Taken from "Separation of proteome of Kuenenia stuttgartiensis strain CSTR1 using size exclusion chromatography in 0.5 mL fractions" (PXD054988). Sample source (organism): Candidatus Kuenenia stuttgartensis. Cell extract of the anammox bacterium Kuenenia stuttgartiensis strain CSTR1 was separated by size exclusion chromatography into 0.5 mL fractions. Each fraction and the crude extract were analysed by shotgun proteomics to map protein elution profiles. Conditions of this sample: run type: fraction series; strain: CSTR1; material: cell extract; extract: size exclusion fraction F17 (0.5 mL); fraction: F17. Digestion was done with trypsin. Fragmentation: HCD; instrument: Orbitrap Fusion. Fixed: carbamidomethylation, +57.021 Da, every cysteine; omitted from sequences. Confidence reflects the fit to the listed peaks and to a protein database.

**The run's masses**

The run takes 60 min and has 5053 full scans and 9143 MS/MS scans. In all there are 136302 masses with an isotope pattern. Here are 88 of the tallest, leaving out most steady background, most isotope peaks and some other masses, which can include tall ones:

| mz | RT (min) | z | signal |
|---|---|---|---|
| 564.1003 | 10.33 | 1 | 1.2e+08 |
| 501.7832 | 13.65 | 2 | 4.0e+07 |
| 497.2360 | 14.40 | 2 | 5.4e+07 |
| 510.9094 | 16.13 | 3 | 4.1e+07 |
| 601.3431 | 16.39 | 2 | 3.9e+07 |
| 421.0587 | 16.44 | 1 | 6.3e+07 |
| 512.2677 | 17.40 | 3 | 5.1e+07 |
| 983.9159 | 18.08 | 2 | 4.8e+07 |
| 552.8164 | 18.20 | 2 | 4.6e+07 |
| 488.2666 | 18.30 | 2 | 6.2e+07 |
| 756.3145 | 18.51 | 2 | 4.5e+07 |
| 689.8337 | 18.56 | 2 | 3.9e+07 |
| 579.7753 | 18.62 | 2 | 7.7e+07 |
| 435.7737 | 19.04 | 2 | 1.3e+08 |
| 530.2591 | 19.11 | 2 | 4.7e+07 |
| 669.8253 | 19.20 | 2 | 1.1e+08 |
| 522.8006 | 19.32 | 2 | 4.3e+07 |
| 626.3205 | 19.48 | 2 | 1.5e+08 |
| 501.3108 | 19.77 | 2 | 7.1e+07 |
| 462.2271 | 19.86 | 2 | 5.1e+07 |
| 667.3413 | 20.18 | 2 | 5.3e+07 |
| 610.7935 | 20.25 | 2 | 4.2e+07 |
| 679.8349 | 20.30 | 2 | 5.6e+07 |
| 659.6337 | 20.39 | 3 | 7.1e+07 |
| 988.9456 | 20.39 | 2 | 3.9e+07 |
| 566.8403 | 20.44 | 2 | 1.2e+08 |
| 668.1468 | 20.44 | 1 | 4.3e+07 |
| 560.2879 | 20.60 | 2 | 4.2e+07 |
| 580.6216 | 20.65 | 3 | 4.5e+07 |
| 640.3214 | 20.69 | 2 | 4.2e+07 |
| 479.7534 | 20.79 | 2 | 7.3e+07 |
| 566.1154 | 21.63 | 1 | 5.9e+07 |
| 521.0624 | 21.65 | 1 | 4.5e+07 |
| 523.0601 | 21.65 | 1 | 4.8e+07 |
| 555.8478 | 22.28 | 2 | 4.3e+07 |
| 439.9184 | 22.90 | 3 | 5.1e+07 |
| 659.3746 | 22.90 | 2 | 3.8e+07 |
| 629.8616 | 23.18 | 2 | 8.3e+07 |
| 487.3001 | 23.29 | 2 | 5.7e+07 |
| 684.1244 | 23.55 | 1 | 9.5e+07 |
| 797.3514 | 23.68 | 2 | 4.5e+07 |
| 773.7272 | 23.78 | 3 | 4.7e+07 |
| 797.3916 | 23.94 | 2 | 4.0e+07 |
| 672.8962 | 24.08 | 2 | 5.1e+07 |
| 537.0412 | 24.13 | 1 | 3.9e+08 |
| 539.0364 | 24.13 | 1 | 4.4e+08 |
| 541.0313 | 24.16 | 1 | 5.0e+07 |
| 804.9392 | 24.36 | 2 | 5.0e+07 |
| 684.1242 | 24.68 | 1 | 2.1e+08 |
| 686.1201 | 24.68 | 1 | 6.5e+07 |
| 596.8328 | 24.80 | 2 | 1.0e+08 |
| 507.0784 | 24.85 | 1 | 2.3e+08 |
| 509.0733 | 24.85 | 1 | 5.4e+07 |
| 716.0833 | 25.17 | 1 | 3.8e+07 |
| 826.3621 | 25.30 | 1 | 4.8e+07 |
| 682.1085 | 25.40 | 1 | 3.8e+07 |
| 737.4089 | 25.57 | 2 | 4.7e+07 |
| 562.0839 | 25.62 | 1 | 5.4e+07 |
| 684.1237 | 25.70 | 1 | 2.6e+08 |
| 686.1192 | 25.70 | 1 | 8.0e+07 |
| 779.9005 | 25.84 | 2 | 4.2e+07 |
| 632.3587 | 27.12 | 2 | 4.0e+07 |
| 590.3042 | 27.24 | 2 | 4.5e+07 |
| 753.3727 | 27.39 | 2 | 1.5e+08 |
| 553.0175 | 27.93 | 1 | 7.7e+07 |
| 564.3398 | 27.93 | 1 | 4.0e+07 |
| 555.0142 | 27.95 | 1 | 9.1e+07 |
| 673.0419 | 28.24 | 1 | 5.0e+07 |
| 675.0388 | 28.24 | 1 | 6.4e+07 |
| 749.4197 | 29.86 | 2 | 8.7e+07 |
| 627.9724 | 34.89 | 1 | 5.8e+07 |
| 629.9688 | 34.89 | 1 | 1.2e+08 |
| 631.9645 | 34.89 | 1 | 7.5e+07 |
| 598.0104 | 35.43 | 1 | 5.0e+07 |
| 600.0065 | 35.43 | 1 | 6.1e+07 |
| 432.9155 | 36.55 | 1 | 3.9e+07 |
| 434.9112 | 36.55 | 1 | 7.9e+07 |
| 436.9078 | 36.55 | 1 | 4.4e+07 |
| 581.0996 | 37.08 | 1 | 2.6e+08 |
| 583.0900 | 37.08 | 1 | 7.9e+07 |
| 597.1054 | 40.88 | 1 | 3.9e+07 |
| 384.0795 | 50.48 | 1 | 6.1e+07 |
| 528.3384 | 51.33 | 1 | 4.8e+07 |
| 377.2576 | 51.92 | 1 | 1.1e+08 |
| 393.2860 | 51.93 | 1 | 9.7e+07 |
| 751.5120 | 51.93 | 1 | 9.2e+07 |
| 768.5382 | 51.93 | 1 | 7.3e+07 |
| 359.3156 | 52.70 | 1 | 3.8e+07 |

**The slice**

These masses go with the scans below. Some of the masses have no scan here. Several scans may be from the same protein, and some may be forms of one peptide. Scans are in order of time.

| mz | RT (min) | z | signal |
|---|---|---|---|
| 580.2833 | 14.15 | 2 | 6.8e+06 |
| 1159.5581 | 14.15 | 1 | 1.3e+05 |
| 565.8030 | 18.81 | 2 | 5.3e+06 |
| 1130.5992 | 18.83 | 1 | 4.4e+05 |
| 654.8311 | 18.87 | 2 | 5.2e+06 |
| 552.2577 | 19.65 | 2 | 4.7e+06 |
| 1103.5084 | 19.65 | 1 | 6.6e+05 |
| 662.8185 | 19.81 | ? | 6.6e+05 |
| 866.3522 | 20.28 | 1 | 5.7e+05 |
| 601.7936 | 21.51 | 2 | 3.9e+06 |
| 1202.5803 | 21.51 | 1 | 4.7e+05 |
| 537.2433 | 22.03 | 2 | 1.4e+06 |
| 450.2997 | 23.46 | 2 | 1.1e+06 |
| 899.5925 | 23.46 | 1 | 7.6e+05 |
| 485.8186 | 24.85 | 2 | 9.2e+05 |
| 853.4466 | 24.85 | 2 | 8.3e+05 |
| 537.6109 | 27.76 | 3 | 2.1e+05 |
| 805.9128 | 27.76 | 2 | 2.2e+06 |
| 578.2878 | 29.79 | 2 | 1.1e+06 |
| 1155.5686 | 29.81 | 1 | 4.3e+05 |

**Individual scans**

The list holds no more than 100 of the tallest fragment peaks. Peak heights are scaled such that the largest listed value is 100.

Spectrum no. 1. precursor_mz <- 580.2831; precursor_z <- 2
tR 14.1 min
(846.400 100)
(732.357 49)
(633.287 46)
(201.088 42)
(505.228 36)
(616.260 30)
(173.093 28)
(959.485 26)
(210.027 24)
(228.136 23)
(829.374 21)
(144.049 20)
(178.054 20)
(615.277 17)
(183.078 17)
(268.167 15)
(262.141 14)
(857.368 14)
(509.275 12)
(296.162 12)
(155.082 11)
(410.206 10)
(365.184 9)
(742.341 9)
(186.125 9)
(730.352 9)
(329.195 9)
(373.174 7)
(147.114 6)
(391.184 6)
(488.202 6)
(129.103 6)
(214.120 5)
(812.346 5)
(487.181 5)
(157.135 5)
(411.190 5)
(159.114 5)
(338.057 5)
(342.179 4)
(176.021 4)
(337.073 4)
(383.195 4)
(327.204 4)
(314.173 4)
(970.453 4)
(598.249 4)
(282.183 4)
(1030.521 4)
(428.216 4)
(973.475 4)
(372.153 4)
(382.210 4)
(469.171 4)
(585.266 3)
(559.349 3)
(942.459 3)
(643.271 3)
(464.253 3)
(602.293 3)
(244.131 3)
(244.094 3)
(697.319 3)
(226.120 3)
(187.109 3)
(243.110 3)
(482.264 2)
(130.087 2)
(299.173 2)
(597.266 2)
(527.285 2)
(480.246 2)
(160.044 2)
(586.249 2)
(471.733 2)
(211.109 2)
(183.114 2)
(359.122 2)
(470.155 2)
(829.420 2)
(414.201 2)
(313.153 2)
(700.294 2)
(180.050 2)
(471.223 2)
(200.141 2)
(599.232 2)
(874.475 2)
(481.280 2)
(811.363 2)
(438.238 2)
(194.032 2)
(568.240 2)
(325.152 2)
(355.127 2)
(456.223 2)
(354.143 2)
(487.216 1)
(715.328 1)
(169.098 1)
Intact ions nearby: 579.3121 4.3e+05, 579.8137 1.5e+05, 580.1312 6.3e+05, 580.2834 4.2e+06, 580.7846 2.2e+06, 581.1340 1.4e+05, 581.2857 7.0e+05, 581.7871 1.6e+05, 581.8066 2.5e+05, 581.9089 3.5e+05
Assignments:
* 147.114 = y1
* 262.141 = y2
* 391.184 = y3
* 505.228 = y4
* 633.287 = y5
* 732.357 = y6
* 846.400 = y7
* 959.485 = y8
* 480.246 = y8 2+
* 1030.521 = y9
* 201.088 = b2
* 314.173 = b3
* 428.216 = b4
* 527.285 = b5
* 129.103 = y1-H2O
* 130.087 = y1-NH3
* 244.131 = y2-H2O
* 373.174 = y3-H2O
* 487.216 = y4-H2O
* 488.202 = y4-NH3
* 615.277 = y5-H2O
* 616.260 = y5-NH3
* 715.328 = y6-NH3
* 829.374 = y7-NH3
* 942.459 = y8-NH3
* 471.733 = y8-NH3 2+
* 183.078 = b2-H2O
* 296.162 = b3-H2O
* 410.206 = b4-H2O
* 411.190 = b4-NH3
* 509.275 = b5-H2O
* 173.093 = a2
* 186.125 = internal NV-CO
* 200.141 = internal IN-CO
* 214.120 = internal NV
* 228.136 = internal IN
* 243.110 = internal QN
* 244.094 = internal NE
* 299.173 = internal AIN
* 327.204 = internal INV
* 342.179 = internal NVQ
* 354.143 = internal QNE-H2O
* 359.122 = internal NED
* 372.153 = internal QNE
* 456.223 = internal NVQN
* 471.223 = internal VQNE
* 487.181 = internal QNED
Hits:
#1 EAINVQNEDK 99%

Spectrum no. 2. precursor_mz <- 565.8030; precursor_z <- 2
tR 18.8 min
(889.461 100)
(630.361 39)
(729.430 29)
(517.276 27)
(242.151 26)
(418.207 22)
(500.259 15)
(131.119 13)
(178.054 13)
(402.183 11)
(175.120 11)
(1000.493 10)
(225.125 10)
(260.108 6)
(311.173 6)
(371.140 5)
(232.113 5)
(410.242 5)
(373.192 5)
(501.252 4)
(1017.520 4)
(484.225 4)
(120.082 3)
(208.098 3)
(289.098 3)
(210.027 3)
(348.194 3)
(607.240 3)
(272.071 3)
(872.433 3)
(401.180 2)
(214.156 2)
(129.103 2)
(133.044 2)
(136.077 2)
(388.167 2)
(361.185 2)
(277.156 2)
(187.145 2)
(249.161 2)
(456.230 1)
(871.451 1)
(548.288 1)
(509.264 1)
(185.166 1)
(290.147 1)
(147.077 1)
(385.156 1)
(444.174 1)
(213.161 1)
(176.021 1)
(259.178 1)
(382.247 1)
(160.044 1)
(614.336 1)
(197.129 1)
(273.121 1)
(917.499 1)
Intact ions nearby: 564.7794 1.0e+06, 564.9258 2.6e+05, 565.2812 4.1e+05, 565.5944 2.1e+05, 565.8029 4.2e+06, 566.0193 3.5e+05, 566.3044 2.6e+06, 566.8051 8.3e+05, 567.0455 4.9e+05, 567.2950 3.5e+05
Assignments:
* 175.120 = y1
* 290.147 = y2
* 361.185 = y3
* 418.207 = y4
* 517.276 = y5
* 630.361 = y6
* 729.430 = y7
* 889.461 = y8
* 1017.520 = y9
* 509.264 = y9 2+
* 242.151 = b2
* 402.183 = b3
* 501.252 = b4
* 614.336 = b5
* 273.121 = y2-NH3
* 401.180 = y4-NH3
* 871.451 = y8-H2O
* 872.433 = y8-NH3
* 1000.493 = y9-NH3
* 500.259 = y9-H2O 2+
* 225.125 = b2-NH3
* 385.156 = b3-NH3
* 484.225 = b4-NH3
* 214.156 = a2
* 185.166 = internal VI-CO
* 213.161 = internal VI
* 232.113 = internal CV-CO
* 260.108 = internal CV
* 289.098 = internal QC
* 373.192 = internal CVI
* 388.167 = internal QCV
* 133.044 = imm. C(cam)
Hits:
#1 IQCVIVGADR 99%

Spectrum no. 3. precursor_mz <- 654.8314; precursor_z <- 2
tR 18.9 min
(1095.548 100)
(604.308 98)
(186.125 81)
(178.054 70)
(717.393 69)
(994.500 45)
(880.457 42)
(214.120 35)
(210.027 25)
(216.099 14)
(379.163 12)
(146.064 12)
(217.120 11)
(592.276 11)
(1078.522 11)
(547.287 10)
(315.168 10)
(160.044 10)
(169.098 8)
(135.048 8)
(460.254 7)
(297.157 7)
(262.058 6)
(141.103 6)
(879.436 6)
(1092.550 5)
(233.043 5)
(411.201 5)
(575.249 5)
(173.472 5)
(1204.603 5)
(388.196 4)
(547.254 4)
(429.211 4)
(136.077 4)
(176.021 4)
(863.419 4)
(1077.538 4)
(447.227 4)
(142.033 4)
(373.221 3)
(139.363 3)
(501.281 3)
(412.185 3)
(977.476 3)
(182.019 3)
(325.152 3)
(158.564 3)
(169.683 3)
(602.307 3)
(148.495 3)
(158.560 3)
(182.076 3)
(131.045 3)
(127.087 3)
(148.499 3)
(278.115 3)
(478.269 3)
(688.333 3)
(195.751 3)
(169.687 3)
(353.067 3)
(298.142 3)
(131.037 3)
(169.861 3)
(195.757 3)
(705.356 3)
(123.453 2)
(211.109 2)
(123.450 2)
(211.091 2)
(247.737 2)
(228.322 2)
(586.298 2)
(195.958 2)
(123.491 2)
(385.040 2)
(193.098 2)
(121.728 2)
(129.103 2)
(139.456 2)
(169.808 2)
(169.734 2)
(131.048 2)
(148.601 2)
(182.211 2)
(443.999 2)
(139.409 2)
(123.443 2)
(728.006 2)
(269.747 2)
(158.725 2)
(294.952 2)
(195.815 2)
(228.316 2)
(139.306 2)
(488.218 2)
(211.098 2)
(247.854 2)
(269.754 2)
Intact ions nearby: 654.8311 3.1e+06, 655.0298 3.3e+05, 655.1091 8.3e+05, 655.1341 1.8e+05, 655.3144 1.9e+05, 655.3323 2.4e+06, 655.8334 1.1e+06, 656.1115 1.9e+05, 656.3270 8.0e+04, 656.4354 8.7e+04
Assignments:
* 217.120 = y2
* 373.221 = y3
* 460.254 = y4
* 547.287 = y5
* 604.308 = y6
* 717.393 = y7
* 880.457 = y8
* 994.500 = y9
* 1095.548 = y10
* 214.120 = b2
* 315.168 = b3
* 429.211 = b4
* 592.276 = b5
* 705.356 = b6
* 1092.550 = b10
* 586.298 = y6-H2O
* 977.476 = y9-NH3
* 1077.538 = y10-H2O
* 1078.522 = y10-NH3
* 297.157 = b3-H2O
* 298.142 = b3-NH3
* 411.201 = b4-H2O
* 412.185 = b4-NH3
* 575.249 = b5-NH3
* 688.333 = b6-NH3
* 186.125 = a2
* 216.099 = internal TN
* 278.115 = internal NY
* 379.163 = internal TNY
* 388.196 = internal GSSR
* 136.077 = imm. Y
Hits:
#1 NVTNYLGSSRPT 99%

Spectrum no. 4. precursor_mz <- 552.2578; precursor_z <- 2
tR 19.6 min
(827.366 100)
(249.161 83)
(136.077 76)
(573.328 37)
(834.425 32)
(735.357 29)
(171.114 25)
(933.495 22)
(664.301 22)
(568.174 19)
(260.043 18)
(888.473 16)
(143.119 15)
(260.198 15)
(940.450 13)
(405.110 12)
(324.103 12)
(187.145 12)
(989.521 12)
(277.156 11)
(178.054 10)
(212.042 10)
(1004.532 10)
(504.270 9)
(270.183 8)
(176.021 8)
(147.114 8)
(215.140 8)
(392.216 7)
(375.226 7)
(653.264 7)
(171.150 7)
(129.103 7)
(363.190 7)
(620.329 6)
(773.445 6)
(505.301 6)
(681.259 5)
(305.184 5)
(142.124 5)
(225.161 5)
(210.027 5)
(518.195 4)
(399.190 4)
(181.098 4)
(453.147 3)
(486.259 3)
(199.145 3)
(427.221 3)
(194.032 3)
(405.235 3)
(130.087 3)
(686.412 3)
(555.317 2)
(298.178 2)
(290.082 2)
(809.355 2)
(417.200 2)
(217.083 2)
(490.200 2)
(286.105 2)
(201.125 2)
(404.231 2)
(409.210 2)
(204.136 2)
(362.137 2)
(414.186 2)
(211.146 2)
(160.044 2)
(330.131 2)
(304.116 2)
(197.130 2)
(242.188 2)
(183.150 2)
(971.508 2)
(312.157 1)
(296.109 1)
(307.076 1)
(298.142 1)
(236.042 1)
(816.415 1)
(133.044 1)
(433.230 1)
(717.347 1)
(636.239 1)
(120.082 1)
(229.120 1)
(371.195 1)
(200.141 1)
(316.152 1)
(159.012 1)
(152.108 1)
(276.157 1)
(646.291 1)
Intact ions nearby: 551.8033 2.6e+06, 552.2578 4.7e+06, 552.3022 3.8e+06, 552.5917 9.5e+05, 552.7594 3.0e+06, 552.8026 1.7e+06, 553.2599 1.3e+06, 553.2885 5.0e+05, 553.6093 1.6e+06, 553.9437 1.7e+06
Assignments:
* 147.114 = y1
* 260.198 = y2
* 375.226 = y3
* 504.270 = y4
* 664.301 = y5
* 827.366 = y6
* 414.186 = y6 2+
* 940.450 = y7
* 277.156 = b2
* 129.103 = y1-H2O
* 130.087 = y1-NH3
* 242.188 = y2-H2O
* 486.259 = y4-H2O
* 646.291 = y5-H2O
* 809.355 = y6-H2O
* 249.161 = a2
* 201.125 = internal DL-CO
* 229.120 = internal DL
* 290.082 = internal CE
* 296.109 = internal YC-CO
* 324.103 = internal YC
* 405.110 = internal CED
* 453.147 = internal YCE
* 518.195 = internal CEDL
* 568.174 = internal YCED
* 133.044 = imm. C(cam)
* 136.077 = imm. Y
Hits:
#1 YIYCEDLK 99%

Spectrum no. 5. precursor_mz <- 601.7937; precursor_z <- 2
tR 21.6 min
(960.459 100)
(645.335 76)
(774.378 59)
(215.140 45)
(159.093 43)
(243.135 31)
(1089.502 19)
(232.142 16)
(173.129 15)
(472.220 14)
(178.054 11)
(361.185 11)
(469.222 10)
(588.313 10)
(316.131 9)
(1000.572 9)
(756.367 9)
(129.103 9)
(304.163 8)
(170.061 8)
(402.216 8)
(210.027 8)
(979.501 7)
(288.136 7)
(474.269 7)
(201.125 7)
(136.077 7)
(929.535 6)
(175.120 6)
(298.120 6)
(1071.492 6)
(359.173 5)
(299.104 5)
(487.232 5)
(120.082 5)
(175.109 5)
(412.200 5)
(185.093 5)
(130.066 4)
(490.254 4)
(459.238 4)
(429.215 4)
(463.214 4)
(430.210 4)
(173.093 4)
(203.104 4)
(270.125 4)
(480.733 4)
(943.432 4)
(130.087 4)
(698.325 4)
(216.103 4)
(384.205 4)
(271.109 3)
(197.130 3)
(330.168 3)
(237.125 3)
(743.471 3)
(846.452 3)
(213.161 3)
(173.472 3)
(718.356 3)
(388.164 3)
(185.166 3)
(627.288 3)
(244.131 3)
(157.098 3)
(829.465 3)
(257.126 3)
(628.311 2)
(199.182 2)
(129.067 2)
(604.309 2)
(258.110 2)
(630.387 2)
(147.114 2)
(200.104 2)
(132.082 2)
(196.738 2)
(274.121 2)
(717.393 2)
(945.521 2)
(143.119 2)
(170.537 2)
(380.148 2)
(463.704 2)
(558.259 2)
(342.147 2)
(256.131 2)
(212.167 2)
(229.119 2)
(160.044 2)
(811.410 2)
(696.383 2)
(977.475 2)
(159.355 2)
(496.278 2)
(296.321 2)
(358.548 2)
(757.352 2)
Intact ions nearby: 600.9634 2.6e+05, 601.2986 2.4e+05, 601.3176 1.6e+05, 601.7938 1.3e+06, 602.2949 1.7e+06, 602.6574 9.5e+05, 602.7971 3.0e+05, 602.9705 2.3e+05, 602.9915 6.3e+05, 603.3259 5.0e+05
Assignments:
* 175.120 = y1
* 232.142 = y2
* 361.185 = y3
* 474.269 = y4
* 588.313 = y5
* 645.335 = y6
* 774.378 = y7
* 960.459 = y8
* 480.733 = y8 2+
* 1089.502 = y9
* 243.135 = b2
* 429.215 = b3
* 558.259 = b4
* 628.311 = y6-NH3
* 756.367 = y7-H2O
* 757.352 = y7-NH3
* 943.432 = y8-NH3
* 472.220 = y8-NH3 2+
* 1071.492 = y9-H2O
* 215.140 = a2
* 288.136 = internal EW-CO
* 298.120 = internal EW-H2O
* 316.131 = internal EW
* 159.093 = imm. W
Hits:
#1 IEWEGNIEGR 99%

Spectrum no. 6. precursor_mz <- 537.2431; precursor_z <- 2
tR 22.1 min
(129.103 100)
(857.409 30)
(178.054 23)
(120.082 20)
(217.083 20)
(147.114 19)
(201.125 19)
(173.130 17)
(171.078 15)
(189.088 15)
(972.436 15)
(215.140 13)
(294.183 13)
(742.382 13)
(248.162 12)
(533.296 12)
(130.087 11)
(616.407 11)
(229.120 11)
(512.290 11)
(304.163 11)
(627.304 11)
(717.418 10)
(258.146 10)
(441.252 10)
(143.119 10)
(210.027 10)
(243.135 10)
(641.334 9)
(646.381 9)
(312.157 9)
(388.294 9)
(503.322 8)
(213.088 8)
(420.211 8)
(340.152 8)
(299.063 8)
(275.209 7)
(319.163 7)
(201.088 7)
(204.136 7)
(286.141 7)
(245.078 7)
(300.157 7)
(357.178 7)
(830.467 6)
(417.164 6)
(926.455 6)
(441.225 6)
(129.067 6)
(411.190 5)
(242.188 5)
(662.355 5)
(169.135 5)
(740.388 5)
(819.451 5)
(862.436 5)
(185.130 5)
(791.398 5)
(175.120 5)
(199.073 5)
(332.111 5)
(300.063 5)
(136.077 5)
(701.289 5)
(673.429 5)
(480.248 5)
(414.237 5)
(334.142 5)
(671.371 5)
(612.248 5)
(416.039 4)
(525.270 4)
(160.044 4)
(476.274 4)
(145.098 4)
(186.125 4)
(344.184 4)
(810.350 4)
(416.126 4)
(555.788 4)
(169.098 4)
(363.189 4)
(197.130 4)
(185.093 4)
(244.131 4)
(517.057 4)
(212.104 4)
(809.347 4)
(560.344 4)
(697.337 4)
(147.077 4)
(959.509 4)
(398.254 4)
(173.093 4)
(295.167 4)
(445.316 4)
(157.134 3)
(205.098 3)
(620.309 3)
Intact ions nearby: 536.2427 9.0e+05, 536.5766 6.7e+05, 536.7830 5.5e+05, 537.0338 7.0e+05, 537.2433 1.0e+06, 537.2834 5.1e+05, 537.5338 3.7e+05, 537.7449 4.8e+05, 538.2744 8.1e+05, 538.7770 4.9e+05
Assignments:
* 147.114 = y1
* 294.183 = y2
* 441.252 = y3
* 512.290 = y4
* 641.334 = y5
* 742.382 = y6
* 857.409 = y7
* 972.436 = y8
* 217.083 = b2
* 332.111 = b3
* 129.103 = y1-H2O
* 130.087 = y1-NH3
* 199.073 = b2-H2O
* 189.088 = a2
* 417.164 = internal DTEA
* 120.082 = imm. F
Hits:
#1 TDDTEAFFK 99%

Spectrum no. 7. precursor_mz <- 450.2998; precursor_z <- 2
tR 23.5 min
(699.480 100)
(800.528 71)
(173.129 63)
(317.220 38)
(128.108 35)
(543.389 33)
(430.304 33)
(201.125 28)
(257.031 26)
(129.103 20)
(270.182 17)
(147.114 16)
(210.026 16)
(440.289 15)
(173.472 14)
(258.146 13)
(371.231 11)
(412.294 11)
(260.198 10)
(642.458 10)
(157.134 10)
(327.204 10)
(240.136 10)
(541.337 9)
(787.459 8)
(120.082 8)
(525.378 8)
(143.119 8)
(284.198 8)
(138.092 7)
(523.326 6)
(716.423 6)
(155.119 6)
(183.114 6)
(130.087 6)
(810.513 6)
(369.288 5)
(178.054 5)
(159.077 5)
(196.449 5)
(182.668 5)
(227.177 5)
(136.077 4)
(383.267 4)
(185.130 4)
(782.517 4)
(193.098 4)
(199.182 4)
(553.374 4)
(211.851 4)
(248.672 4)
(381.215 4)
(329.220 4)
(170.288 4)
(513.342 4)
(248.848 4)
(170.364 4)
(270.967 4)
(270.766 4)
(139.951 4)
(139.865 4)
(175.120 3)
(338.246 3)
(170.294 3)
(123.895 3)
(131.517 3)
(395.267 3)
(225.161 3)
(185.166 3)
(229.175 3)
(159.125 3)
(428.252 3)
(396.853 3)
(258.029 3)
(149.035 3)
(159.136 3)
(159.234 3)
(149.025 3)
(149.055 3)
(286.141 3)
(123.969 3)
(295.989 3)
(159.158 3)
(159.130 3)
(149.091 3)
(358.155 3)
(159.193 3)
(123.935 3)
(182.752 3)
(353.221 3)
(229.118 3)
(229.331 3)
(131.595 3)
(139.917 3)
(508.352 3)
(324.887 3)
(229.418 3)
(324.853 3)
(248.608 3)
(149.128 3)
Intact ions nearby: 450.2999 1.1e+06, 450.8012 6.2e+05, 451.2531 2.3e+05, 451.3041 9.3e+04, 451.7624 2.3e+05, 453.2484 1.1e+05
Assignments:
* 147.114 = y1
* 260.198 = y2
* 317.220 = y3
* 430.304 = y4
* 543.389 = y5
* 642.458 = y6
* 699.480 = y7
* 800.528 = y8
* 201.125 = b2
* 258.146 = b3
* 129.103 = y1-H2O
* 130.087 = y1-NH3
* 412.294 = y4-H2O
* 782.517 = y8-H2O
* 183.114 = b2-H2O
* 240.136 = b3-H2O
* 173.129 = a2
* 159.077 = internal TG
* 199.182 = internal LL-CO
* 227.177 = internal LL
* 270.182 = internal GVL
* 284.198 = internal LLG
* 371.231 = internal TGVL
* 383.267 = internal GVLL
Hits:
#1 VTGVLLGIK 99%

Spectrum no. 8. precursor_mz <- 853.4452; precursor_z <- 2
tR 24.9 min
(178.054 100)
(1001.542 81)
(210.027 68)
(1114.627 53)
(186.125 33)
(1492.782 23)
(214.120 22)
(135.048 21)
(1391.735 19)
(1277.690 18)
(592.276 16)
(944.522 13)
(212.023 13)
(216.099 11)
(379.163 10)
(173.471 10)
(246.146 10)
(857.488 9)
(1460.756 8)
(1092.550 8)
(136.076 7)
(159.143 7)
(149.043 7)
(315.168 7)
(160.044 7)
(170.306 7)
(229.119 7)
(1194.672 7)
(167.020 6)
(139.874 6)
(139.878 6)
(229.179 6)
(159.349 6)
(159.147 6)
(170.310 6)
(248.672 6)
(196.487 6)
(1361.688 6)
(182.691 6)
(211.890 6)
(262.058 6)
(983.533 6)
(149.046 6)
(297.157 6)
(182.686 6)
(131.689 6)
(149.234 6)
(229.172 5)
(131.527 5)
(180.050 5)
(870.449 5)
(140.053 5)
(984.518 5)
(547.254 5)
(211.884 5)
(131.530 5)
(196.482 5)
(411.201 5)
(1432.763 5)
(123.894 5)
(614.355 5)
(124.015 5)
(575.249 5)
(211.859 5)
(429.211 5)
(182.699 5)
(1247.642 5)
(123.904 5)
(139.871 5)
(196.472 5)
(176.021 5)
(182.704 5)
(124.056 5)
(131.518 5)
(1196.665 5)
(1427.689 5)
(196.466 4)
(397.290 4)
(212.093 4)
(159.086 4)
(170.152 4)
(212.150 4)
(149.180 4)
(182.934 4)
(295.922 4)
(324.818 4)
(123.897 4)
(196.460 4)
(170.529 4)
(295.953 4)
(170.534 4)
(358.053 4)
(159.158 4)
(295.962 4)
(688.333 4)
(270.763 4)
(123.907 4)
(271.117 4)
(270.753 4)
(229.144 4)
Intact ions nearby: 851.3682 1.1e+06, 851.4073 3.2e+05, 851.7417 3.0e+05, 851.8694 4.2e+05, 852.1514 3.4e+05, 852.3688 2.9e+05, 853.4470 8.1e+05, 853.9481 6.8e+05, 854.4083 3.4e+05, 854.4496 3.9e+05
Relative to scan 3, the neutral mass is about 397.23 Da heavier. The peaks in common include scan 3's b2, b3, b4, b5 and b10. Moved by the same mass: scan 3's y2 to 614.355 (y6 here), y4 to 857.488 (y8 here), y5 to 944.522 (y9 here), y6 to 1001.542 (y10 here), y7 to 1114.627 (y11 here).
Assignments:
* 246.146 = y2
* 614.355 = y6
* 857.488 = y8
* 944.522 = y9
* 1001.542 = y10
* 1114.627 = y11
* 1277.690 = y12
* 1391.735 = y13
* 1492.782 = y14
* 214.120 = b2
* 315.168 = b3
* 429.211 = b4
* 592.276 = b5
* 1092.550 = b10
* 1361.688 = b13
* 1460.756 = b14
* 229.119 = y2-NH3
* 983.533 = y10-H2O
* 984.518 = y10-NH3
* 297.157 = b3-H2O
* 411.201 = b4-H2O
* 575.249 = b5-NH3
* 688.333 = b6-NH3
* 186.125 = a2
* 1432.763 = a14
* 379.163 = internal TNY
* 136.076 = imm. Y
Hits:
#1 NVTNYLGSSRPTAVNL 99%

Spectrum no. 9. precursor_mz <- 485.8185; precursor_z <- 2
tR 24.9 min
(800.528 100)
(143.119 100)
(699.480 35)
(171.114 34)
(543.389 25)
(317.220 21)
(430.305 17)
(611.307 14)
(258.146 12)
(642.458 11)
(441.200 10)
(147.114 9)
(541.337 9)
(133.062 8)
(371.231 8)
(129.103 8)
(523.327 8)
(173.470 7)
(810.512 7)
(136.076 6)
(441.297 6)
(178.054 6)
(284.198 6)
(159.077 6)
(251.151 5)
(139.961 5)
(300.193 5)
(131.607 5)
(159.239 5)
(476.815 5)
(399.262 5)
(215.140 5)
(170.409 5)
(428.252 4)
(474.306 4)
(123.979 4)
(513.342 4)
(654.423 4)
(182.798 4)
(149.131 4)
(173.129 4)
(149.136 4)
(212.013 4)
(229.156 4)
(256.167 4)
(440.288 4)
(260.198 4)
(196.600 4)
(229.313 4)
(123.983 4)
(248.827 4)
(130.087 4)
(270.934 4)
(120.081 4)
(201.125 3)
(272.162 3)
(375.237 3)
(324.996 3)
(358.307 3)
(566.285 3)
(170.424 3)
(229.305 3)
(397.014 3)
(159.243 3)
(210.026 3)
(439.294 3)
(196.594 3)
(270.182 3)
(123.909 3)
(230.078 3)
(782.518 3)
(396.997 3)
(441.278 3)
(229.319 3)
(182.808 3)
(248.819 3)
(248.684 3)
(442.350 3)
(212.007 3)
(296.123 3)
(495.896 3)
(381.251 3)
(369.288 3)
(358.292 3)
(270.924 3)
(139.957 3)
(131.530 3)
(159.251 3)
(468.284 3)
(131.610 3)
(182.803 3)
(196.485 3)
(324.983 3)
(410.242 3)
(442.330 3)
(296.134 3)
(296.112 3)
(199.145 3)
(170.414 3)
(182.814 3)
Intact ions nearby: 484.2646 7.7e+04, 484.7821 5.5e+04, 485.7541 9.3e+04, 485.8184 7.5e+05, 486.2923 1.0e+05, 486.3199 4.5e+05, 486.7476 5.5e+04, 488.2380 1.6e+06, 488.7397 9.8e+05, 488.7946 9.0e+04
Relative to scan 7, the neutral mass is about 71.04 Da heavier. Shared peaks include that scan's y1, y2, y3, y4, y5, y6, y7 and y8. Shifted by that mass: that scan's b2 to 272.162 (b3 here).
Assignments:
* 147.114 = y1
* 260.198 = y2
* 317.220 = y3
* 430.305 = y4
* 543.389 = y5
* 642.458 = y6
* 699.480 = y7
* 800.528 = y8
* 171.114 = b2
* 272.162 = b3
* 428.252 = b5
* 541.337 = b6
* 654.423 = b7
* 129.103 = y1-H2O
* 130.087 = y1-NH3
* 300.193 = y3-NH3
* 782.518 = y8-H2O
* 441.297 = y9-H2O 2+
* 410.242 = b5-H2O
* 523.327 = b6-H2O
* 143.119 = a2
* 513.342 = a6
* 476.815 = parent-H2O 2+
* 159.077 = internal TG
* 173.129 = internal VT-CO
* 201.125 = internal VT
* 258.146 = internal VTG
* 270.182 = internal GVL
* 284.198 = internal LLG
* 371.231 = internal TGVL
Hits:
#1 AVTGVLLGIK 99%

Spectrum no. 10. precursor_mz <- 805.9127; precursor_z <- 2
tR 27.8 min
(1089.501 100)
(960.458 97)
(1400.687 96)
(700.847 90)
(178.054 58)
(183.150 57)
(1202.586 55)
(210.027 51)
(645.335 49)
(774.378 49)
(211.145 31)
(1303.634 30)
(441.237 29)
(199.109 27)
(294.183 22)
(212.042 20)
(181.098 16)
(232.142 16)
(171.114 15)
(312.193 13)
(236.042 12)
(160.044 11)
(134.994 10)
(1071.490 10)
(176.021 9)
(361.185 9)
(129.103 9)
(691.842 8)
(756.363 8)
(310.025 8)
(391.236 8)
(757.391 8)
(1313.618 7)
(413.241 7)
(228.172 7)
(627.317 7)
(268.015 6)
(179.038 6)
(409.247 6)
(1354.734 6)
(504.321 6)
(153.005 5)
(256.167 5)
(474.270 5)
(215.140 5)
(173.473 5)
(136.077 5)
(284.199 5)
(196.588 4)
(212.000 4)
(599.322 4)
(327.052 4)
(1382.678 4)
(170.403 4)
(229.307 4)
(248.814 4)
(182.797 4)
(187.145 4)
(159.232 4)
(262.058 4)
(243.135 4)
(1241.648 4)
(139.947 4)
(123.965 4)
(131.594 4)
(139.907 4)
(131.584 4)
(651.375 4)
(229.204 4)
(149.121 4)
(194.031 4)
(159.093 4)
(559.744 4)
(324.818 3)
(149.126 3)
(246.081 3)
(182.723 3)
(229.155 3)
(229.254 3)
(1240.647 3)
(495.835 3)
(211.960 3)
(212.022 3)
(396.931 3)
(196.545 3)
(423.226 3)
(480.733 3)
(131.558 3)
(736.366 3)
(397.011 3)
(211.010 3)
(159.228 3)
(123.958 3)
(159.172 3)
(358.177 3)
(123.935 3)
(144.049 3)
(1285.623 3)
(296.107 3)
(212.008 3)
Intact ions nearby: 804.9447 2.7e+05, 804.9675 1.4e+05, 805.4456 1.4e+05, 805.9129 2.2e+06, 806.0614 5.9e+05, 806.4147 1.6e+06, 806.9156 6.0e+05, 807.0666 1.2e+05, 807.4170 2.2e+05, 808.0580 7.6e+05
Relative to scan 5, this peptide measures about 408.24 Da heavier. The peaks in common include that scan's y2, y3, y4, y6, y7, y8, y8 2+ and y9. Shifted by that mass: scan 5's b2 to 651.375 (b6 here).
Assignments:
* 232.142 = y2
* 361.185 = y3
* 474.270 = y4
* 645.335 = y6
* 774.378 = y7
* 960.458 = y8
* 480.733 = y8 2+
* 1089.501 = y9
* 1202.586 = y10
* 1303.634 = y11
* 1400.687 = y12
* 700.847 = y12 2+
* 757.391 = y13 2+
* 211.145 = b2
* 409.247 = b4
* 651.375 = b6
* 756.363 = y7-H2O
* 1071.490 = y9-H2O
* 1285.623 = y11-H2O
* 1382.678 = y12-H2O
* 691.842 = y12-H2O 2+
* 391.236 = b4-H2O
* 504.321 = b5-H2O
* 183.150 = a2
* 171.114 = internal PT-CO
* 181.098 = internal PT-H2O
* 187.145 = internal TI-CO
* 199.109 = internal PT
* 215.140 = internal TI
* 243.135 = internal IE
* 294.183 = internal LPT-H2O
* 312.193 = internal LPT
* 441.237 = internal PTIE
* 627.317 = internal PTIEW
* 159.093 = imm. W
Hits:
#1 PLPTIEWEGNIEGR 99%

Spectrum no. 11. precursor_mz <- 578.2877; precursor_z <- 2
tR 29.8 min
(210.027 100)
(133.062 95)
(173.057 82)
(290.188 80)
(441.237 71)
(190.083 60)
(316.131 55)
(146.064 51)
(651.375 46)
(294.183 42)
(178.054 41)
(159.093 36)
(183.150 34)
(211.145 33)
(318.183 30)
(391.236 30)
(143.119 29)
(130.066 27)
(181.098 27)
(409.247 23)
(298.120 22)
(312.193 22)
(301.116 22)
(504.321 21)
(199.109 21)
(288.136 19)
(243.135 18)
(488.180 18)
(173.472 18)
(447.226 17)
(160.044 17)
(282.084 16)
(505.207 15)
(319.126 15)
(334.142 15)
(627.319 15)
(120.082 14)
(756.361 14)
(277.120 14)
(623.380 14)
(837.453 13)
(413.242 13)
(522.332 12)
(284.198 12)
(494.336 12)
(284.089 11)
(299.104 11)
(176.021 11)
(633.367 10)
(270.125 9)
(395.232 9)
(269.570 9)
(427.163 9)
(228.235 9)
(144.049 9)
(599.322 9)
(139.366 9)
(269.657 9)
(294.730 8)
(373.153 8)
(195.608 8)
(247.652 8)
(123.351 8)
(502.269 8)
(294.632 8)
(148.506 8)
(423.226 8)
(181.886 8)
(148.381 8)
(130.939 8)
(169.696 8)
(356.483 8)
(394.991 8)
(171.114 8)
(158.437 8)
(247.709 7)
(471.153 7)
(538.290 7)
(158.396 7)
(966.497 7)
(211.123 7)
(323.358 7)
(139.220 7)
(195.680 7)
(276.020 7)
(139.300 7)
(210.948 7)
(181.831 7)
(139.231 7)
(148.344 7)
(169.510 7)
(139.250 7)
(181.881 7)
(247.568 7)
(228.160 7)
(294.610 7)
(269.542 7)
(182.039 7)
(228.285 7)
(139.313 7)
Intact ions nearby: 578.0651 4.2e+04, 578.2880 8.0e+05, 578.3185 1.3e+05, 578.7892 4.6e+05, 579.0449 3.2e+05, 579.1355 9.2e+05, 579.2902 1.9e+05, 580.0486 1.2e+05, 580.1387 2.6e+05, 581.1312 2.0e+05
Against scan 10, this peptide measures about 455.25 Da lighter. Recurring here: scan 10's b2, b4 and b6. Shifted by that mass: that scan's y6 to 190.083 (y2 here), y7 to 319.126 (y3 here), y8 to 505.207 (y4 here).
Assignments:
* 133.062 = y1
* 190.083 = y2
* 319.126 = y3
* 505.207 = y4
* 211.145 = b2
* 409.247 = b4
* 522.332 = b5
* 651.375 = b6
* 837.453 = b7
* 966.497 = b8
* 173.057 = y2-NH3
* 301.116 = y3-H2O
* 488.180 = y4-NH3
* 290.188 = b3-H2O
* 391.236 = b4-H2O
* 504.321 = b5-H2O
* 633.367 = b6-H2O
* 183.150 = a2
* 494.336 = a5
* 623.380 = a6
* 294.183 = internal LPT-H2O
* 312.193 = internal LPT
* 373.153 = internal WEG
* 441.237 = internal PTIE
* 627.319 = internal PTIEW
* 756.361 = internal PTIEWE
* 159.093 = imm. W
Hits:
#1 PLPTIEWEGN 98%

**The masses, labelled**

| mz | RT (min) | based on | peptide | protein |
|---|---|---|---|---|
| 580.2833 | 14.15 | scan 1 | EAINVQNEDK | mtnA |
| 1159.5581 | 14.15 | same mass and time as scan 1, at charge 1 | EAINVQNEDK | mtnA |
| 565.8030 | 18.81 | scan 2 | IQCVIVGADR | mtnA |
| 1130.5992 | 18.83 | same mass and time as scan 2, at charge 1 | IQCVIVGADR | mtnA |
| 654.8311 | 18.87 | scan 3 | NVTNYLGSSRPT | mtnA |
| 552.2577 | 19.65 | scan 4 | YIYCEDLK | mtnA |
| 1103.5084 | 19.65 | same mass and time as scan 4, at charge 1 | YIYCEDLK | mtnA |
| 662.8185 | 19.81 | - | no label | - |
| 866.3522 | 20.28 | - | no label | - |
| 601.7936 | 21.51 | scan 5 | IEWEGNIEGR | mtnA |
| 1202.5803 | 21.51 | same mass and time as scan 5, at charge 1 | IEWEGNIEGR | mtnA |
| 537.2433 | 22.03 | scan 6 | TDDTEAFFK | mtnA |
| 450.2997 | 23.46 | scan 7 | VTGVLLGIK | mtnA |
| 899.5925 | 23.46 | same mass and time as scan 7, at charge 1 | VTGVLLGIK | mtnA |
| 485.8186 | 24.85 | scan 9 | AVTGVLLGIK | mtnA |
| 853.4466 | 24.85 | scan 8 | NVTNYLGSSRPTAVNL | mtnA |
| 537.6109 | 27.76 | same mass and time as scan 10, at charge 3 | PLPTIEWEGNIEGR | mtnA |
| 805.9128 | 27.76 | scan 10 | PLPTIEWEGNIEGR | mtnA |
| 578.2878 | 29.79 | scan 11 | PLPTIEWEGN | mtnA |
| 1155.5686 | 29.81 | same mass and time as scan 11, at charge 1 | PLPTIEWEGN | mtnA |

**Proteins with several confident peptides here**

- Scans 1, 2, 3, 4, 5, 6, 7, 8, 9, 10 and 11: 11 peptides of Methylthioribose-1-phosphate isomerase (mtnA, A0A2C9CD35, Kuenenia stuttgartiensis). These scans cover residues 2-15, 30-37, 58-67, 71-79, 83-98, 127-136 and 232-241 of its 349 residues.